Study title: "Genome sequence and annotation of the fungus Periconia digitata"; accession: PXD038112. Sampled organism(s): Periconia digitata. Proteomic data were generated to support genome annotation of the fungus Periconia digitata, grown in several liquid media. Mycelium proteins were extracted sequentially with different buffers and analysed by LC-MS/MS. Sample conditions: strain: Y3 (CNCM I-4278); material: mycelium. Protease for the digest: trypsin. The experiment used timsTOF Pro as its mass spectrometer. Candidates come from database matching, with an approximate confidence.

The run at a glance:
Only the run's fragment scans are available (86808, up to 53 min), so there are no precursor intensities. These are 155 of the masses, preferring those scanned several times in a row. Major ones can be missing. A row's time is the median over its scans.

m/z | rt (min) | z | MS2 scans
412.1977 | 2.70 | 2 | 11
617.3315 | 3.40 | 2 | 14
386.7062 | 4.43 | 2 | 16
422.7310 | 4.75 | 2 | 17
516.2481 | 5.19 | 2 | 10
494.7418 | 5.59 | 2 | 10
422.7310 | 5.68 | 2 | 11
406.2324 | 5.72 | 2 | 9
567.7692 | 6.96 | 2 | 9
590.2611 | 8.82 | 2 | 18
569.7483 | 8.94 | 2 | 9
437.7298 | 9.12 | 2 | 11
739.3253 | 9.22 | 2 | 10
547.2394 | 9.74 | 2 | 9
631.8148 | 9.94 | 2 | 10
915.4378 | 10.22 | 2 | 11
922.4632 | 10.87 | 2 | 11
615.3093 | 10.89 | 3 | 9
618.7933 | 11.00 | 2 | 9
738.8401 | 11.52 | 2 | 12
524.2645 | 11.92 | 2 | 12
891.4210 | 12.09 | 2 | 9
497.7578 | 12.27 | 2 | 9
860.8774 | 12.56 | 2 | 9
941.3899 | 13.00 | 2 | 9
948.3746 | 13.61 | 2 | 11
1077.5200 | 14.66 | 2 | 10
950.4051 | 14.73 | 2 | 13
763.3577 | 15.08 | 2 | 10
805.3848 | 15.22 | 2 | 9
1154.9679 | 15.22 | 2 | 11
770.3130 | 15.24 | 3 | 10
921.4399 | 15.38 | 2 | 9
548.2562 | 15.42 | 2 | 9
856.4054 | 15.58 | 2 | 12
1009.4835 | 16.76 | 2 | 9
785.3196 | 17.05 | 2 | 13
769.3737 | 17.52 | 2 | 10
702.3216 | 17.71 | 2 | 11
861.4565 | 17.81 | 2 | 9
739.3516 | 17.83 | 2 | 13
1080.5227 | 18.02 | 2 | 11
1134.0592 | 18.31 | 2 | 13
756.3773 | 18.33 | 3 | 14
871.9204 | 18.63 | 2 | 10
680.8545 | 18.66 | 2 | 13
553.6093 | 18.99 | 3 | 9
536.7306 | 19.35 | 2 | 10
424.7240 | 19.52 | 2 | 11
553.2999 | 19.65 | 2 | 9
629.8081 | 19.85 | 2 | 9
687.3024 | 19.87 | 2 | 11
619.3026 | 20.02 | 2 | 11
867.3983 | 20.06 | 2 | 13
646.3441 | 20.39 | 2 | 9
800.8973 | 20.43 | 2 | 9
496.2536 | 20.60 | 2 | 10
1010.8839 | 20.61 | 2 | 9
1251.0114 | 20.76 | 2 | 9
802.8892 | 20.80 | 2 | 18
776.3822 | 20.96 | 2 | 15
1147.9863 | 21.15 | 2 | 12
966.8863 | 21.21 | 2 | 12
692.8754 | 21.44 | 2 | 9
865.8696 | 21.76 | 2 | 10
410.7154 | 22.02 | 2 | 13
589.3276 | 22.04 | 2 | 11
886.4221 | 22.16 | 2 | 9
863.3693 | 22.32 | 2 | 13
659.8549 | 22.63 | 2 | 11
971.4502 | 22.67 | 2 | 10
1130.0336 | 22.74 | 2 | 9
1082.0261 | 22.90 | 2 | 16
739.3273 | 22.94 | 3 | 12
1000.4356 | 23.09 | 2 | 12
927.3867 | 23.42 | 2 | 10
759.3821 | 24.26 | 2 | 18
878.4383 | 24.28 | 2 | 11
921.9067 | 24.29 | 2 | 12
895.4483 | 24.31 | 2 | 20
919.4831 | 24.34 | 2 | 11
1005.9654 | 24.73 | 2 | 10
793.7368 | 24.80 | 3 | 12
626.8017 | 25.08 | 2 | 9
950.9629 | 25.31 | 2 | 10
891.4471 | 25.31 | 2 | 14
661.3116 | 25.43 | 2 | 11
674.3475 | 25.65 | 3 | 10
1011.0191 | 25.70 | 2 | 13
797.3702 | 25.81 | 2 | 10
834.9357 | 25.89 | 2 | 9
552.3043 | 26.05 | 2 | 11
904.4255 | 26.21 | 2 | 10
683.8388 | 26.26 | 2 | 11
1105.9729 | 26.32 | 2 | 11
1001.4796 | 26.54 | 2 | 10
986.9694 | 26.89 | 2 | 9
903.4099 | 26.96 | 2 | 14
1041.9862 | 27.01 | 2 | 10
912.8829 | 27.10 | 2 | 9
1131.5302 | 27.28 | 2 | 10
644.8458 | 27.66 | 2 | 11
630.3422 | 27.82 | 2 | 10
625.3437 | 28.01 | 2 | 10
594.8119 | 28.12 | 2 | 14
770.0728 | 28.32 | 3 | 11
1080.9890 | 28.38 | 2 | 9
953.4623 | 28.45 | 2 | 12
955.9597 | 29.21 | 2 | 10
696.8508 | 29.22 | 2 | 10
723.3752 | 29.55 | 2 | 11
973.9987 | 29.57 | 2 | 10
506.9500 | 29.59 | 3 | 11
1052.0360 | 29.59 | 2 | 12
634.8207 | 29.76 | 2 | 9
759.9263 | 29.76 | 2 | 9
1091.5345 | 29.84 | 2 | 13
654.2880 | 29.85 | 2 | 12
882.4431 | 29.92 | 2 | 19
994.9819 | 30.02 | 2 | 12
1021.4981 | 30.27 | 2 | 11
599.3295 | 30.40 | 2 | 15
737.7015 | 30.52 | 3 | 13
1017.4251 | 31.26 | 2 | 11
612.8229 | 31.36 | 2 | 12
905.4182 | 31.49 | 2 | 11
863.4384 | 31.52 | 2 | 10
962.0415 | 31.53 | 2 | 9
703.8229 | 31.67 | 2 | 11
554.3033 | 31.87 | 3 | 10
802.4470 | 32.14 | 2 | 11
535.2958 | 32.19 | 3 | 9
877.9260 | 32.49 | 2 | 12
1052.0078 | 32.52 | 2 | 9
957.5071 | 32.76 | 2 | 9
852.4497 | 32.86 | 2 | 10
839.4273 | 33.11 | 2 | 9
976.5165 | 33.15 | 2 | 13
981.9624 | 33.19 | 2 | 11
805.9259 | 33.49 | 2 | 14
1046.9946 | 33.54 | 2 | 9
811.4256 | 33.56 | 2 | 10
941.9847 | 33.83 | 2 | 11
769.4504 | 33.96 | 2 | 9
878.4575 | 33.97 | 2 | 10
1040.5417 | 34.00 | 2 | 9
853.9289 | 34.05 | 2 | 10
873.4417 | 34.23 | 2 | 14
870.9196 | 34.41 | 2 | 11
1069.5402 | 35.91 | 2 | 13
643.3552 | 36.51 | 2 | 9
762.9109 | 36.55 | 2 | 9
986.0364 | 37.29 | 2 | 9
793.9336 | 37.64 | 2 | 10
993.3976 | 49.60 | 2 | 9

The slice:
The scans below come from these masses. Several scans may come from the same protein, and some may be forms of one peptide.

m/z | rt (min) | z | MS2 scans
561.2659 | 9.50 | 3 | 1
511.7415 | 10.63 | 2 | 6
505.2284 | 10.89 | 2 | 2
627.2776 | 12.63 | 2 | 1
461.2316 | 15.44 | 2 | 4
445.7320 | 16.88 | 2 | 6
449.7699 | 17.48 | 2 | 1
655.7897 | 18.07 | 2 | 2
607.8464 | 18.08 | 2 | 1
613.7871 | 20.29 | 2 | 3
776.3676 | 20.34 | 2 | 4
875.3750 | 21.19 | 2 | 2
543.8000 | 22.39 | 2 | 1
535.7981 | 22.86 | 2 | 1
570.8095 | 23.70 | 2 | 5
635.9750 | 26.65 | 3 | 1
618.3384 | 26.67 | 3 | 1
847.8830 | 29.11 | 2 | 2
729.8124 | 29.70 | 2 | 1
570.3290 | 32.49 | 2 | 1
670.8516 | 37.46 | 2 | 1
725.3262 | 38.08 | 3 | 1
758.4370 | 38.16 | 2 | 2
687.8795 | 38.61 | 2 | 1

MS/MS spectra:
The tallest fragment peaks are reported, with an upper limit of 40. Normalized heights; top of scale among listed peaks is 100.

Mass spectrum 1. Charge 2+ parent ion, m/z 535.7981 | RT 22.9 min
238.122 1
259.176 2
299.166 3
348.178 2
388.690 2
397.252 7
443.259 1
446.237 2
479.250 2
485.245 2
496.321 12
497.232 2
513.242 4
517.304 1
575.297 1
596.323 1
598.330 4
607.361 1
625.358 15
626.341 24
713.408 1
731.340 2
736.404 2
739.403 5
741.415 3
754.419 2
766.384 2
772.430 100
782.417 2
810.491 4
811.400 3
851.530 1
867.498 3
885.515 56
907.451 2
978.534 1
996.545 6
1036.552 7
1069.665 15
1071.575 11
Best candidate: GQIFEVHLK
Probability correct: 99%
Annotation:
b3 299.166
y3 397.252
y7²⁺ 443.259
b4 446.237
y4 496.321
int FEVH 513.242
y5-H2O 607.361
y5 625.358
y6-H2O 754.419
y6 772.430
b7 811.400
y7-H2O 867.498
y7 885.515
b8-NH3 907.451
y8-NH3 996.545

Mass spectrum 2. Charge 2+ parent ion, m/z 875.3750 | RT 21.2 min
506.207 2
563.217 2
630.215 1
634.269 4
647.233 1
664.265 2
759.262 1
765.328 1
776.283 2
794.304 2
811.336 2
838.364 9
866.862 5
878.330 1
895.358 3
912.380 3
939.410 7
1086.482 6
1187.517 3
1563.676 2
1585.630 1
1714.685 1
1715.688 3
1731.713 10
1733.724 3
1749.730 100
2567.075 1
Best candidate: YGNNNTFTGFQDSER
Probability correct: 90%
Annotation:
b5 563.217
y5 634.269
b6-NH3 647.233
b6 664.265
y13²⁺ 765.328
b7-NH3 794.304
b7 811.336
y7 838.364
precursor-NH3²⁺ 866.862
b8-NH3 895.358
b8 912.380
y8 939.410
y9 1086.482
y10 1187.517
precursor 1749.730

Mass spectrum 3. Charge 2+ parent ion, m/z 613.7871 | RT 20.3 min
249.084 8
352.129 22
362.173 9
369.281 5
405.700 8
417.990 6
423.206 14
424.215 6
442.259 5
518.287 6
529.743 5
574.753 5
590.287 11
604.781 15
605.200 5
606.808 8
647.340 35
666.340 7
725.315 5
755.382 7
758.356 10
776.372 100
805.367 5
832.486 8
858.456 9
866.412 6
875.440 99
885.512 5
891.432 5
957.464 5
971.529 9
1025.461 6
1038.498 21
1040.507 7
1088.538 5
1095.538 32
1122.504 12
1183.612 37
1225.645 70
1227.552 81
Best candidate: MGYVEEETLR
Probability correct: 99%
Annotation:
b3 352.129
y4 518.287
precursor-H2O²⁺ 604.781
y5 647.340
y6-H2O 758.356
y6 776.372
y7 875.440
y8 1038.498
y9 1095.538

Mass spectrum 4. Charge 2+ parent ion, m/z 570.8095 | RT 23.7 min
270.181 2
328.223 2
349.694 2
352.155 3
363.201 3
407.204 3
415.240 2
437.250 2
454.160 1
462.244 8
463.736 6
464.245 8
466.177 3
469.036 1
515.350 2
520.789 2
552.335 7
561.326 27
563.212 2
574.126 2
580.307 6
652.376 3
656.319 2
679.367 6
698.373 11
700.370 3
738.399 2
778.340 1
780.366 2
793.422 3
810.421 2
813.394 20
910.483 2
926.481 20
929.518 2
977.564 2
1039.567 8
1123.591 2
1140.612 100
Best candidate: TLIDHVMVGR
Probability correct: 99%
Annotation:
b3 328.223
y6²⁺ 349.694
y7²⁺ 407.204
y4 462.244
y5 561.326
b5 580.307
b6 679.367
y6 698.373
b7 810.421
y7 813.394
y8 926.481
y9 1039.567
precursor 1140.612

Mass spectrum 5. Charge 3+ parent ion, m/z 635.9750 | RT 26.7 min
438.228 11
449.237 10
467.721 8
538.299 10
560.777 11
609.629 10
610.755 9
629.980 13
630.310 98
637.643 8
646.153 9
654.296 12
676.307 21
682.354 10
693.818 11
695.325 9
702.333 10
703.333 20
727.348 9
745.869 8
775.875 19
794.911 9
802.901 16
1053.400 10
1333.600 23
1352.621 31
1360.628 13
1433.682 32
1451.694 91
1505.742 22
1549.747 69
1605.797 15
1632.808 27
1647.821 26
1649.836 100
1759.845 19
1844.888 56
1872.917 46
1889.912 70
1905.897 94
Best candidate: no peptide assigned

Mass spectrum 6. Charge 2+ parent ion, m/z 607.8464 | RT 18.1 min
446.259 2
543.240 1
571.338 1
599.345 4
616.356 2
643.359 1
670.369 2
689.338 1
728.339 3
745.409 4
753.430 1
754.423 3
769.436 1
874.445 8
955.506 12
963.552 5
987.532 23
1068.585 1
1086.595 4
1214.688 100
Best candidate: KVIEEAVADIK
Probability correct: 99%
Annotation:
y4 446.259
a5 571.338
b5 599.345
y6 616.356
b6 670.369
y7 745.409
b7 769.436
y8 874.445
b9 955.506
y9 987.532
b10 1068.585
y10 1086.595
precursor 1214.688

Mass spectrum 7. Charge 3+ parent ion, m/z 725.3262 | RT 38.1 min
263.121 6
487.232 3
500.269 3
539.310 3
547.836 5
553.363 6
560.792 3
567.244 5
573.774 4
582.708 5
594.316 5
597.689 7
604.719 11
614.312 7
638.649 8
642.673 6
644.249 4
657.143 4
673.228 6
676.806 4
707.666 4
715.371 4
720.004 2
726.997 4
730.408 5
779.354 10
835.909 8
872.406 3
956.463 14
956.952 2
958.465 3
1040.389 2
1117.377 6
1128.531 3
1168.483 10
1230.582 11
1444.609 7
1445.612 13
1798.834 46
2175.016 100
Best candidate: no confident match

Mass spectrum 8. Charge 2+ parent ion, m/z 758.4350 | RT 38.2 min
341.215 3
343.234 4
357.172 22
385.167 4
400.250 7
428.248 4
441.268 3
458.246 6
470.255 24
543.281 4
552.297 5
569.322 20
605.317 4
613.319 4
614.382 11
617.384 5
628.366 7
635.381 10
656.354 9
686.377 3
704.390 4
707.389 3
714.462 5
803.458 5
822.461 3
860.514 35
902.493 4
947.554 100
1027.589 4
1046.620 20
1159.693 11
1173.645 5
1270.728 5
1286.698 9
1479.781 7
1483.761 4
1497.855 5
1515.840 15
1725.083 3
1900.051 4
Best candidate: LDQLVSFVTIGVPK
Probability correct: 99%
Annotation:
int QLV 341.215
y3 343.234
b3 357.172
y4 400.250
int QLVS 428.248
b4 470.255
b5-NH3 552.297
b5 569.322
y6 614.382
y12-H2O²⁺ 635.381
b6 656.354
y8 860.514
b8 902.493
y9 947.554
y10 1046.620
y11 1159.693
b11 1173.645
y12-NH3 1270.728

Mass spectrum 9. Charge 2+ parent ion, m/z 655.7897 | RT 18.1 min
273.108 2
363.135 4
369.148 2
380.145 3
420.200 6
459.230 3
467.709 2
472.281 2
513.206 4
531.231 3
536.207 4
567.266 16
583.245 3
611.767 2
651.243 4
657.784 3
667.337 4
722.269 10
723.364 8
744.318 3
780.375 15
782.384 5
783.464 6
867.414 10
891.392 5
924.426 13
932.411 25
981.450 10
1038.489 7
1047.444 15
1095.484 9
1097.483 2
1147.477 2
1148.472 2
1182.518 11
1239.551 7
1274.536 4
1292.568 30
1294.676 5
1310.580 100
Best candidate: AGSGGGGSGGVFGMGR
Probability correct: 99%
Annotation:
b6-H2O 369.148
y4 420.200
b8-H2O 513.206
y5 567.266
y14-NH3²⁺ 583.245
y15-NH3²⁺ 611.767
y7 723.364
b11 744.318
y8 780.375
y9 867.414
b12 891.392
y10 924.426
y11 981.450
y12 1038.489
y13 1095.484
y14 1182.518
y15 1239.551
precursor 1310.580
Likely co-fragmented peptide: YTDPLADGDGC[Carbamidomethyl]K, 2+, precursor 656.27. Ions: b3 380.145, y5 536.207, y7 722.269, y9 932.411

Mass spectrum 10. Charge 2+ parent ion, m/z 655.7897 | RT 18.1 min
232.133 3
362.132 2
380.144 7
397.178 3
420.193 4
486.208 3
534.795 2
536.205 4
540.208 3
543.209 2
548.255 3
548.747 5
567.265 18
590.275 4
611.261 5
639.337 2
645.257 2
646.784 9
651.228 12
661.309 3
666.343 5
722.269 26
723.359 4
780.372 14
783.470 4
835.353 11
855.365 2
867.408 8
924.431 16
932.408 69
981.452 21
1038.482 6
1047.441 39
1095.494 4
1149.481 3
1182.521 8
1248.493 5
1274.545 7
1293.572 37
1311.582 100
The same precursor as scan 9 and at about the same time. The peaks in common include that scan's y7, y8, y9, y10, y11, y12, y13 and y14.
Best candidate: AGSGGGGSGGVFGMGR
Probability correct: 99%
Annotation:
y4 420.193
y13²⁺ 548.255
y5 567.265
y15-H2O²⁺ 611.261
b10 645.257
precursor-H2O²⁺ 646.784
y6 666.343
y7 723.359
y8 780.372
y9 867.408
y10 924.431
y11 981.452
y12 1038.482
y13 1095.494
y14 1182.521
Likely co-fragmented peptide: YTDPLADGDGC[Carbamidomethyl]K, 2+, precursor 656.27. Ions: b3 380.144, b5 590.275, y7 722.269, y8 835.353, y9 932.408, y10 1047.441

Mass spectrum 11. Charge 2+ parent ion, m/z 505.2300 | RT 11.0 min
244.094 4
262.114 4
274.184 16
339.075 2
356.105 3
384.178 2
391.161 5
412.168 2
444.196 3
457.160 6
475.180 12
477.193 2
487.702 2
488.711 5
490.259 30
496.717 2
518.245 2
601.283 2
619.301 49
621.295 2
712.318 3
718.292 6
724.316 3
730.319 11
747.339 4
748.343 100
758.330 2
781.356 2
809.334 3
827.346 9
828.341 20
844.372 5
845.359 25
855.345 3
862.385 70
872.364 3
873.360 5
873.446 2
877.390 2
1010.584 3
Best candidate: FNEETDVR
Probability correct: 99%
Annotation:
b2 262.114
y2 274.184
b3 391.161
y4 490.259
precursor-NH3²⁺ 496.717
y5 619.301
y6 748.343
y7-H2O 844.372
y7-NH3 845.359
y7 862.385

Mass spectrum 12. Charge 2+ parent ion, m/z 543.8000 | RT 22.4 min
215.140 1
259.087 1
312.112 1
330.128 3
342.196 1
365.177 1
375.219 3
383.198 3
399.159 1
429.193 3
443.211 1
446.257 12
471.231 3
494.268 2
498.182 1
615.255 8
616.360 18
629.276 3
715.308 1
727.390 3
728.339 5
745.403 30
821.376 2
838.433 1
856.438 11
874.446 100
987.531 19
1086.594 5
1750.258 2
Relative to scan 6, the neutral mass is about 128.09 Da lighter. Recurring here: scan 6's y4, y6, y7, y8 and y9.
Best candidate: VIEEAVADIK
Probability correct: 99%
Annotation:
int EEA 330.128
b3 342.196
y3 375.219
int EEAV 429.193
int IEEA 443.211
y4 446.257
y9²⁺ 494.268
y6 616.360
y7-H2O 727.390
y7 745.403
y8-H2O 856.438
y8 874.446
y9 987.531
precursor 1086.594

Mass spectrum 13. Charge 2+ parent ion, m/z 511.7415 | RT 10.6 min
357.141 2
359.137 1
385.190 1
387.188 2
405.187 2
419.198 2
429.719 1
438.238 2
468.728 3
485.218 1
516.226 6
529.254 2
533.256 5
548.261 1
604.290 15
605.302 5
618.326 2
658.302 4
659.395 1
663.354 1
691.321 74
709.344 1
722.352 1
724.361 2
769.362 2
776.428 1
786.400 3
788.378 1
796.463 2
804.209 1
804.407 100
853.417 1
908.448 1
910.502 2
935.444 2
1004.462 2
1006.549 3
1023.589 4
Best candidate: SMLSAQEEK
Probability correct: 99%
Annotation:
y3-H2O 387.188
b4 419.198
y4-NH3 516.226
y4 533.256
y5 604.290
y6 691.321
y7-H2O 786.400
y7 804.407
y8 935.444

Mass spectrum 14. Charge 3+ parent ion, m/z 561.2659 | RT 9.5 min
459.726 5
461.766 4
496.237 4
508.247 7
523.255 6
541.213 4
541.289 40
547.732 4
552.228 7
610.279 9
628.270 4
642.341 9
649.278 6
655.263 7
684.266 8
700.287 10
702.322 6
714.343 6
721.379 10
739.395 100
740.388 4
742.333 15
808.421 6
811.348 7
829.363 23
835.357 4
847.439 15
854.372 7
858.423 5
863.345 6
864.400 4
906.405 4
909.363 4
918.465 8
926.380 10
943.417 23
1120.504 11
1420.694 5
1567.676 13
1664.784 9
Best candidate: DKPAESNSNPTPEAPK
Probability correct: 90%
Annotation:
int PTPEA 496.237
b6-H2O 610.279
y6 642.341
y7-H2O 721.379
y7 739.395
b7 742.333
b8-H2O 811.348
b8 829.363
b9-NH3 926.380

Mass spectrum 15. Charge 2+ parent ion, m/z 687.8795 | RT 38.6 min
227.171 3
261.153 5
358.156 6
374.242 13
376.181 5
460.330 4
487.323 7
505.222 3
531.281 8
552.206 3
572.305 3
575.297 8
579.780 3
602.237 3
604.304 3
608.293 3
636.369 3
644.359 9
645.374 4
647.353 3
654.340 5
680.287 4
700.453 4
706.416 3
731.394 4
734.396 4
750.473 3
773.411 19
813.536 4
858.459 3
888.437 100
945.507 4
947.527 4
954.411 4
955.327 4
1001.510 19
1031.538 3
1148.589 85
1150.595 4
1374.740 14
Best candidate: IIFIDEIDAIGR
Probability correct: 99%
Annotation:
b2 227.171
int IDE 358.156
b3 374.242
b4 487.323
y5 531.281
b6 731.394
y7 773.411
y8 888.437
y10 1148.589

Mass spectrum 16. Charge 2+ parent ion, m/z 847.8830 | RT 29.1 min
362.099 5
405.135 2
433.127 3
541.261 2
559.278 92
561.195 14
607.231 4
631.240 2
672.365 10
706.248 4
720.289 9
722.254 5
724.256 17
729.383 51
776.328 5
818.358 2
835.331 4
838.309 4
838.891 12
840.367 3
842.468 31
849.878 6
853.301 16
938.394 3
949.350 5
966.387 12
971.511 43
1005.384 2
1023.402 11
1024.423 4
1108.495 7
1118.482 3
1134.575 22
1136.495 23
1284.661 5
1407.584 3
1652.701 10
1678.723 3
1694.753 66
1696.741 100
Best candidate: MDDAQYELGIPSAER
Probability correct: 99%
Annotation:
b3 362.099
y5 559.278
b5 561.195
y6 672.365
b6-H2O 706.248
b6 724.256
y7 729.383
y8 842.468
b7 853.301
a8 938.394
b8-NH3 949.350
b8 966.387
y9 971.511
b9-H2O 1005.384
b9 1023.402
a10 1108.495
b10-H2O 1118.482
y10 1134.575
b10 1136.495
precursor 1694.753

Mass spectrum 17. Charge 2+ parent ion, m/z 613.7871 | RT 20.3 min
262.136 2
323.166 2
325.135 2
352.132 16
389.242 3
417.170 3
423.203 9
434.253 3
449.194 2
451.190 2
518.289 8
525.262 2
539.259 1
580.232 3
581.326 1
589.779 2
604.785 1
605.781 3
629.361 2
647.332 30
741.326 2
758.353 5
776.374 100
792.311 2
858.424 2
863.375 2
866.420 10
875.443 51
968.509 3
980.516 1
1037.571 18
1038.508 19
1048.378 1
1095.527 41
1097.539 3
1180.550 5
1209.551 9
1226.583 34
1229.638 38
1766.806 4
The same precursor as scan 3 and at about the same time. Shared peaks include that scan's b3, y4, y5, y6, y7, y8 and y9.
Best candidate: MGYVEEETLR
Probability correct: 99%
Annotation:
b3 352.132
y4 518.289
y9-H2O²⁺ 539.259
precursor-H2O²⁺ 604.785
y5 647.332
y6 776.374
y7-NH3 858.424
y7 875.443
y8 1038.508
y9 1095.527

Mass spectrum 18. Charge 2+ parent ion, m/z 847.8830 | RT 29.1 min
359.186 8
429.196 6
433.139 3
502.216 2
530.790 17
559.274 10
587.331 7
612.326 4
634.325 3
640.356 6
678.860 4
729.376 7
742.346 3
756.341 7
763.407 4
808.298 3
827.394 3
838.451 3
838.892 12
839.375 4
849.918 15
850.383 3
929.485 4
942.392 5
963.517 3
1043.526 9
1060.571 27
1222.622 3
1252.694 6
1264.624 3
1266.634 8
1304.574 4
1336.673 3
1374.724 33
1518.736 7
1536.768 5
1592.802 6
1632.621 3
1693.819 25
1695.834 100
Best candidate: MDDAQYELGIPSAER
Probability correct: 60%
Annotation:
b4 433.139
y5 559.274
y7 729.376
precursor-H2O²⁺ 838.892
precursor-NH3²⁺ 839.375

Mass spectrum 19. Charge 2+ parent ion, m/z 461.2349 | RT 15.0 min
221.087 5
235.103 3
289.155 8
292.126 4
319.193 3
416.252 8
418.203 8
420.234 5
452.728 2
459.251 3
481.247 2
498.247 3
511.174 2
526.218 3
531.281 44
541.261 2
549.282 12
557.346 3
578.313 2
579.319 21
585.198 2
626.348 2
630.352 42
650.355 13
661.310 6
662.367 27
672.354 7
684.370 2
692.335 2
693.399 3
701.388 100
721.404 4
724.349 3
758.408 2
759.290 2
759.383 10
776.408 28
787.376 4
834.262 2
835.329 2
Best candidate: GYAVLENR
Probability correct: 98%
Annotation:
b2 221.087
y2 289.155
b3 292.126
y3 418.203
precursor-NH3²⁺ 452.728
y4 531.281
y5 630.352
y6-NH3 684.370
y6 701.388

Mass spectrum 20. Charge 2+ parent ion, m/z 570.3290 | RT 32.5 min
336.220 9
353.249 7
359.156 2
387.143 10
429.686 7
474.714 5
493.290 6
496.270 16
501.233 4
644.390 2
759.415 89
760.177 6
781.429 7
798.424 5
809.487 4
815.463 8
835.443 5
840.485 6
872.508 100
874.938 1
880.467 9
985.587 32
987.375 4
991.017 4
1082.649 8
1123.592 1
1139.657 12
Best candidate: GPLIDEAALLK
Probability correct: 99%
Annotation:
y9²⁺ 493.290
b5 496.270
y6 644.390
y7 759.415
b9 880.467
y9 985.587
precursor 1139.657

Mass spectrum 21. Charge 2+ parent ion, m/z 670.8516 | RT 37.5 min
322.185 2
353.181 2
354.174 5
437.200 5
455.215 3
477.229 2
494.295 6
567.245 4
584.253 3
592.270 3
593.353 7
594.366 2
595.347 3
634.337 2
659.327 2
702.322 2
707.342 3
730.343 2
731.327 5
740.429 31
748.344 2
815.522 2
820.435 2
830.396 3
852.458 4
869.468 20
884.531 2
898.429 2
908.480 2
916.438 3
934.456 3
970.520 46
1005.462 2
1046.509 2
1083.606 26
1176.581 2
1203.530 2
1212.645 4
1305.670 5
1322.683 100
Best candidate: QEITEFVSFLK
Probability correct: 99%
Annotation:
b3-H2O 353.181
b4-NH3 455.215
int TEFV 477.229
y4 494.295
b5-NH3 584.253
b6-H2O 730.343
b6-NH3 731.327
y6 740.429
b6 748.344
b7-NH3 830.396
y7-NH3 852.458
y7 869.468
b8-H2O 916.438
b8 934.456
y8 970.520
y9 1083.606
b10-H2O 1176.581
y10 1212.645

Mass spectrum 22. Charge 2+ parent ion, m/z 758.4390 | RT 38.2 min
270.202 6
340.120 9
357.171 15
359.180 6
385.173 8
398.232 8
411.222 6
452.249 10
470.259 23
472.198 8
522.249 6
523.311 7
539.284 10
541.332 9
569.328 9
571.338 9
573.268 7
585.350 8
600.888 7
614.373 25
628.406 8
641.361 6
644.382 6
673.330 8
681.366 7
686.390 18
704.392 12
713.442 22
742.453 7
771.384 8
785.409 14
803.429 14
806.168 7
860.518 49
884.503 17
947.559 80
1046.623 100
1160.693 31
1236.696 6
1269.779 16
Same precursor as scan 8 and at about the same time. Recurring here: that scan's b3, b4, b5, y8, y9 and y10.
Best candidate: LDQLVSFVTIGVPK
Probability correct: 90%
Annotation:
b3 357.171
b4-H2O 452.249
b4 470.259
a5 541.332
b5 569.328
y12²⁺ 644.382
y7 713.442
b7-H2O 785.409
b7 803.429
y8 860.518
y9 947.559
y10 1046.623

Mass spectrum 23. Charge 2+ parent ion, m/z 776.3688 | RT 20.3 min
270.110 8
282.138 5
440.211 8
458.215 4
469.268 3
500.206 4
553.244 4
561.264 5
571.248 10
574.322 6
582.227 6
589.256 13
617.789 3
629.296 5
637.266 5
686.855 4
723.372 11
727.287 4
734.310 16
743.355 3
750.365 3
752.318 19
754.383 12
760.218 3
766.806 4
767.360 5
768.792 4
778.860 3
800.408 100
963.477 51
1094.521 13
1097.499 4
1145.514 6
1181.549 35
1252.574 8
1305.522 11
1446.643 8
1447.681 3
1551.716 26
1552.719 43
Best candidate: EAVASMYPESPATAK
Probability correct: 90%
Annotation:
b3-H2O 282.138
b5-H2O 440.211
b5 458.215
y5-H2O 469.268
a6 561.264
b6-H2O 571.248
y6 574.322
b6 589.256
y12-H2O²⁺ 617.789
b7-H2O 734.310
b7 752.318
precursor-H2O²⁺ 767.360
y8 800.408
y9 963.477
y10 1094.521
y11 1181.549
y12 1252.574

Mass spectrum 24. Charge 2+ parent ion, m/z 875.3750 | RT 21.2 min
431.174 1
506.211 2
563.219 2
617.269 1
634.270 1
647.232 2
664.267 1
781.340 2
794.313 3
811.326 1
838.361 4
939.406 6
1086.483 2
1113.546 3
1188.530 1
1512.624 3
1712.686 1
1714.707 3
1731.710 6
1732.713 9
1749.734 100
The same precursor as scan 2 and at about the same time. Recurring here: that scan's b5, b6, b7, y5, y7, y8 and y9.
Best candidate: YGNNNTFTGFQDSER
Probability correct: 99%
Annotation:
b4-H2O 431.174
y4 506.211
b5 563.219
y5 634.270
b6-NH3 647.232
b6 664.267
y6 781.340
b7-NH3 794.313
b7 811.326
y7 838.361
y8 939.406
y9 1086.483
y13-NH3 1512.624
precursor 1749.734

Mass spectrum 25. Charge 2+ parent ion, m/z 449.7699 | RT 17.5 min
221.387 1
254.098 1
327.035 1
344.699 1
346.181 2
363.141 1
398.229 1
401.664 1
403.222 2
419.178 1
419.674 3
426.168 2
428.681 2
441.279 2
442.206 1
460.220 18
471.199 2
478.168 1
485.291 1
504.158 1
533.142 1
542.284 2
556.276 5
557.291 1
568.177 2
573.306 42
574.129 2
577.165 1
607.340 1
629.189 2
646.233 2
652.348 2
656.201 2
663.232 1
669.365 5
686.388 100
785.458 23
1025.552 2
Best candidate: IVILNGNR
Probability correct: 99%
Annotation:
y3 346.181
y4 460.220
y5-NH3 556.276
y5 573.306
y6-NH3 669.365
y6 686.388
y7 785.458

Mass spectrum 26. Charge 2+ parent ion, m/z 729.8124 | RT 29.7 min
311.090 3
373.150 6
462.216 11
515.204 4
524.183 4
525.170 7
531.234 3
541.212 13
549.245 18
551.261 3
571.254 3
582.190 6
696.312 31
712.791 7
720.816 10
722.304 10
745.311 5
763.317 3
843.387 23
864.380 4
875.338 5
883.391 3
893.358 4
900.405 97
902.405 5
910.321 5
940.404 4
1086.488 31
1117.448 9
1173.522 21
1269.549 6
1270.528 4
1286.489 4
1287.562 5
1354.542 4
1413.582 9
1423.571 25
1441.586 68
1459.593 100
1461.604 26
Best candidate: GNNSWGFFSGEEK
Probability correct: 99%
Annotation:
b4 373.150
y4 462.216
y5-H2O 531.234
b5-H2O 541.212
y5 549.245
y6 696.312
precursor-H2O²⁺ 720.816
b7-H2O 745.311
b7 763.317
y7 843.387
y8-NH3 883.391
b8-NH3 893.358
y8 900.405
y9 1086.488
y10 1173.522
y11-H2O 1269.549
y11-NH3 1270.528
y11 1287.562

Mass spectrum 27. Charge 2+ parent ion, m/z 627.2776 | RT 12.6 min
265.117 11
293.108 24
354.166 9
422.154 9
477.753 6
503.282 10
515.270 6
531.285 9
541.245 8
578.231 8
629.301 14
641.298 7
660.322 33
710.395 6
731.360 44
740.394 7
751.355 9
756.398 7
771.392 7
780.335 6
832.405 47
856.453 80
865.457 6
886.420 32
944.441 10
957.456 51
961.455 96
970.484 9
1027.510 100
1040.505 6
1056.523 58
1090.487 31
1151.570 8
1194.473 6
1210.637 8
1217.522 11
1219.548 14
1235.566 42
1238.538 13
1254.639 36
Best candidate: YEETAENLER
Probability correct: 99%
Annotation:
a2 265.117
b2 293.108
b3 422.154
y4 531.285
y5 660.322
y6 731.360
y7 832.405
y8-NH3 944.441
y8 961.455
y9 1090.487

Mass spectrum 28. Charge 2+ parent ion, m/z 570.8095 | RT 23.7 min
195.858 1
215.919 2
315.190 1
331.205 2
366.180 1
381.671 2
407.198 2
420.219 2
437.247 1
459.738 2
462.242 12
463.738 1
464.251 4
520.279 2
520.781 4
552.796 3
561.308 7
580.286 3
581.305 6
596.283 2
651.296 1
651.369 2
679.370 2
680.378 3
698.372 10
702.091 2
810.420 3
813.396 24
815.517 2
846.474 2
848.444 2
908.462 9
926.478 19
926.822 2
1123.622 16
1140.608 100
The same precursor as scan 4 and at about the same time. Recurring here: scan 4's b6, b7, y4, y6, y7, y7²⁺ and y8.
Best candidate: TLIDHVMVGR
Probability correct: 99%
Annotation:
y3 331.205
y7²⁺ 407.198
y4 462.242
y8²⁺ 463.738
y9²⁺ 520.279
y5 561.308
b6 679.370
y6 698.372
b7 810.420
y7 813.396
y8-H2O 908.462
y8 926.478
precursor 1140.608

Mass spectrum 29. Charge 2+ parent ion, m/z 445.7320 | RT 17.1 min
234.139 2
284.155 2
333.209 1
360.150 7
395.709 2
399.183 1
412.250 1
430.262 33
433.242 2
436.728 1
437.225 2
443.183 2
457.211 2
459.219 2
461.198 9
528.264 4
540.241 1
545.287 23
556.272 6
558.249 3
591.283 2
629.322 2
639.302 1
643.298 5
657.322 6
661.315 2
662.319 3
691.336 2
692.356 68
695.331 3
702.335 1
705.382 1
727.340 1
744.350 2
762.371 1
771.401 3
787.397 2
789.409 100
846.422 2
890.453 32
Best candidate: no confident match

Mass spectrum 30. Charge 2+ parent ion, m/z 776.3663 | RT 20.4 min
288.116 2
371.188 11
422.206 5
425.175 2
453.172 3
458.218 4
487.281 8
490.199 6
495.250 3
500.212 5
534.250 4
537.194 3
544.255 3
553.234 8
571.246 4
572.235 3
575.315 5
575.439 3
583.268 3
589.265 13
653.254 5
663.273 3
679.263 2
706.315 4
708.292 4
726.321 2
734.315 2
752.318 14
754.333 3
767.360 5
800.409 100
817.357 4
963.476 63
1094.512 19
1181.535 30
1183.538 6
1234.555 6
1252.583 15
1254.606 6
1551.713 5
Same precursor as scan 23 and at about the same time. Shared peaks include scan 23's b5, b6, b7, y8, y9, y10, y11 and y12.
Best candidate: EAVASMYPESPATAK
Probability correct: 90%
Annotation:
b4 371.188
b5 458.218
y5 487.281
b6-H2O 571.246
int PESPAT 583.268
b6 589.265
b7-H2O 734.315
b7 752.318
precursor-H2O²⁺ 767.360
y8 800.409
y9 963.476
y10 1094.512
y11 1181.535
y12-H2O 1234.555
y12 1252.583
precursor 1551.713

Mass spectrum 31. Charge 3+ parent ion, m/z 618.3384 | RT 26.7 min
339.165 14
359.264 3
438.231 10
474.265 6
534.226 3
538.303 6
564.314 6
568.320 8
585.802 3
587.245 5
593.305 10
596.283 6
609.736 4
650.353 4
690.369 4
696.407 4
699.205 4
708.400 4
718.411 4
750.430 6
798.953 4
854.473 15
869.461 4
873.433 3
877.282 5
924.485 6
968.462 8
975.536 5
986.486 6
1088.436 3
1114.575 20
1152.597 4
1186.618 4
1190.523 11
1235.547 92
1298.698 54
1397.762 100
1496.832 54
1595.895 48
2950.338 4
Best candidate: EQVVVLAGTNRPDVLDK
Probability correct: 90%
Annotation:
b3-H2O 339.165
b4-H2O 438.231
y11²⁺ 593.305
b13²⁺ 690.369
y10 1114.575
y12 1298.698
y13 1397.762
y14 1496.832
y15 1595.895

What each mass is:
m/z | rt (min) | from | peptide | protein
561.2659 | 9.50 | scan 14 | DKPAESNSNPTPEAPK | AAA+ ATPase domain-containing protein (A0A9W4UD28)
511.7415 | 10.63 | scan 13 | SMLSAQEEK | AAA+ ATPase domain-containing protein (A0A9W4UD28)
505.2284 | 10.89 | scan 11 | FNEETDVR | AAA+ ATPase domain-containing protein (A0A9W4UD28)
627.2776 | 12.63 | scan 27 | YEETAENLER | Glycerate dehydrogenase (A0A9W4UGF8)
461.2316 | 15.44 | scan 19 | GYAVLENR | Endonuclease/exonuclease/phosphatase domain-containing protein (A0A9W4UEJ0)
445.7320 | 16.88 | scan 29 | unlabelled | -
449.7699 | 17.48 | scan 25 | IVILNGNR | AAA+ ATPase domain-containing protein (A0A9W4UD28)
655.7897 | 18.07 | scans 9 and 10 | AGSGGGGSGGVFGMGR | AAA+ ATPase domain-containing protein (A0A9W4UD28)
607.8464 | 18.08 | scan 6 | KVIEEAVADIK | AAA+ ATPase domain-containing protein (A0A9W4UD28)
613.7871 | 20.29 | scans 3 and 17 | MGYVEEETLR | Glycerate dehydrogenase (A0A9W4UGF8)
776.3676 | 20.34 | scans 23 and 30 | EAVASMYPESPATAK | AAA+ ATPase domain-containing protein (A0A9W4UD28)
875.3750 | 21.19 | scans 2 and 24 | YGNNNTFTGFQDSER | Endonuclease/exonuclease/phosphatase domain-containing protein (A0A9W4UEJ0)
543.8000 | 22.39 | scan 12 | VIEEAVADIK | AAA+ ATPase domain-containing protein (A0A9W4UD28)
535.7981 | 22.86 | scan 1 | GQIFEVHLK | AAA+ ATPase domain-containing protein (A0A9W4UD28)
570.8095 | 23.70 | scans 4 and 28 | TLIDHVMVGR | Endonuclease/exonuclease/phosphatase domain-containing protein (A0A9W4UEJ0)
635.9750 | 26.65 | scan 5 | unlabelled | -
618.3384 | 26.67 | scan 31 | EQVVVLAGTNRPDVLDK | AAA+ ATPase domain-containing protein (A0A9W4UD28)
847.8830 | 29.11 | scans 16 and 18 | MDDAQYELGIPSAER | AAA+ ATPase domain-containing protein (A0A9W4UD28)
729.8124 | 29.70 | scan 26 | GNNSWGFFSGEEK | AAA+ ATPase domain-containing protein (A0A9W4UD28)
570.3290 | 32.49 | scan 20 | GPLIDEAALLK | Glycerate dehydrogenase (A0A9W4UGF8)
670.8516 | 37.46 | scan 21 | QEITEFVSFLK | AAA+ ATPase domain-containing protein (A0A9W4UD28)
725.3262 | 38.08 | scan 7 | unlabelled | -
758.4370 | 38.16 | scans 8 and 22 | LDQLVSFVTIGVPK | AAA+ ATPase domain-containing protein (A0A9W4UD28)
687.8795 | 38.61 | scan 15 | IIFIDEIDAIGR | AAA+ ATPase domain-containing protein (A0A9W4UD28)

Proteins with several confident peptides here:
- Scans 1, 6, 8, 9, 10, 11, 12, 13, 14, 15, 16, 21, 22, 23, 25, 26, 30 and 31: 15 peptides of AAA+ ATPase domain-containing protein (PDIGIT_LOCUS6185, A0A9W4UD28). These scans cover residues 79-103, 105-118, 122-132, 205-217, 279-286, 294-308, 326-340, 375-390, 396-403, 417-427, 502-513, 544-560 and 583-591 of its 897 residues. Scan 18 may belong here too.
- Scans 2, 4, 19, 24 and 28: 3 peptides of Endonuclease/exonuclease/phosphatase domain-containing protein (PDIGIT_LOCUS8048, A0A9W4UEJ0). These scans cover residues 241-255, 257-266 and 275-282 of its 303 residues.
- Scans 3, 17, 20 and 27: 3 peptides of Glycerate dehydrogenase (PDIGIT_LOCUS9128, A0A9W4UGF8). These scans cover residues 317-327, 372-381 and 384-393 of its 405 residues.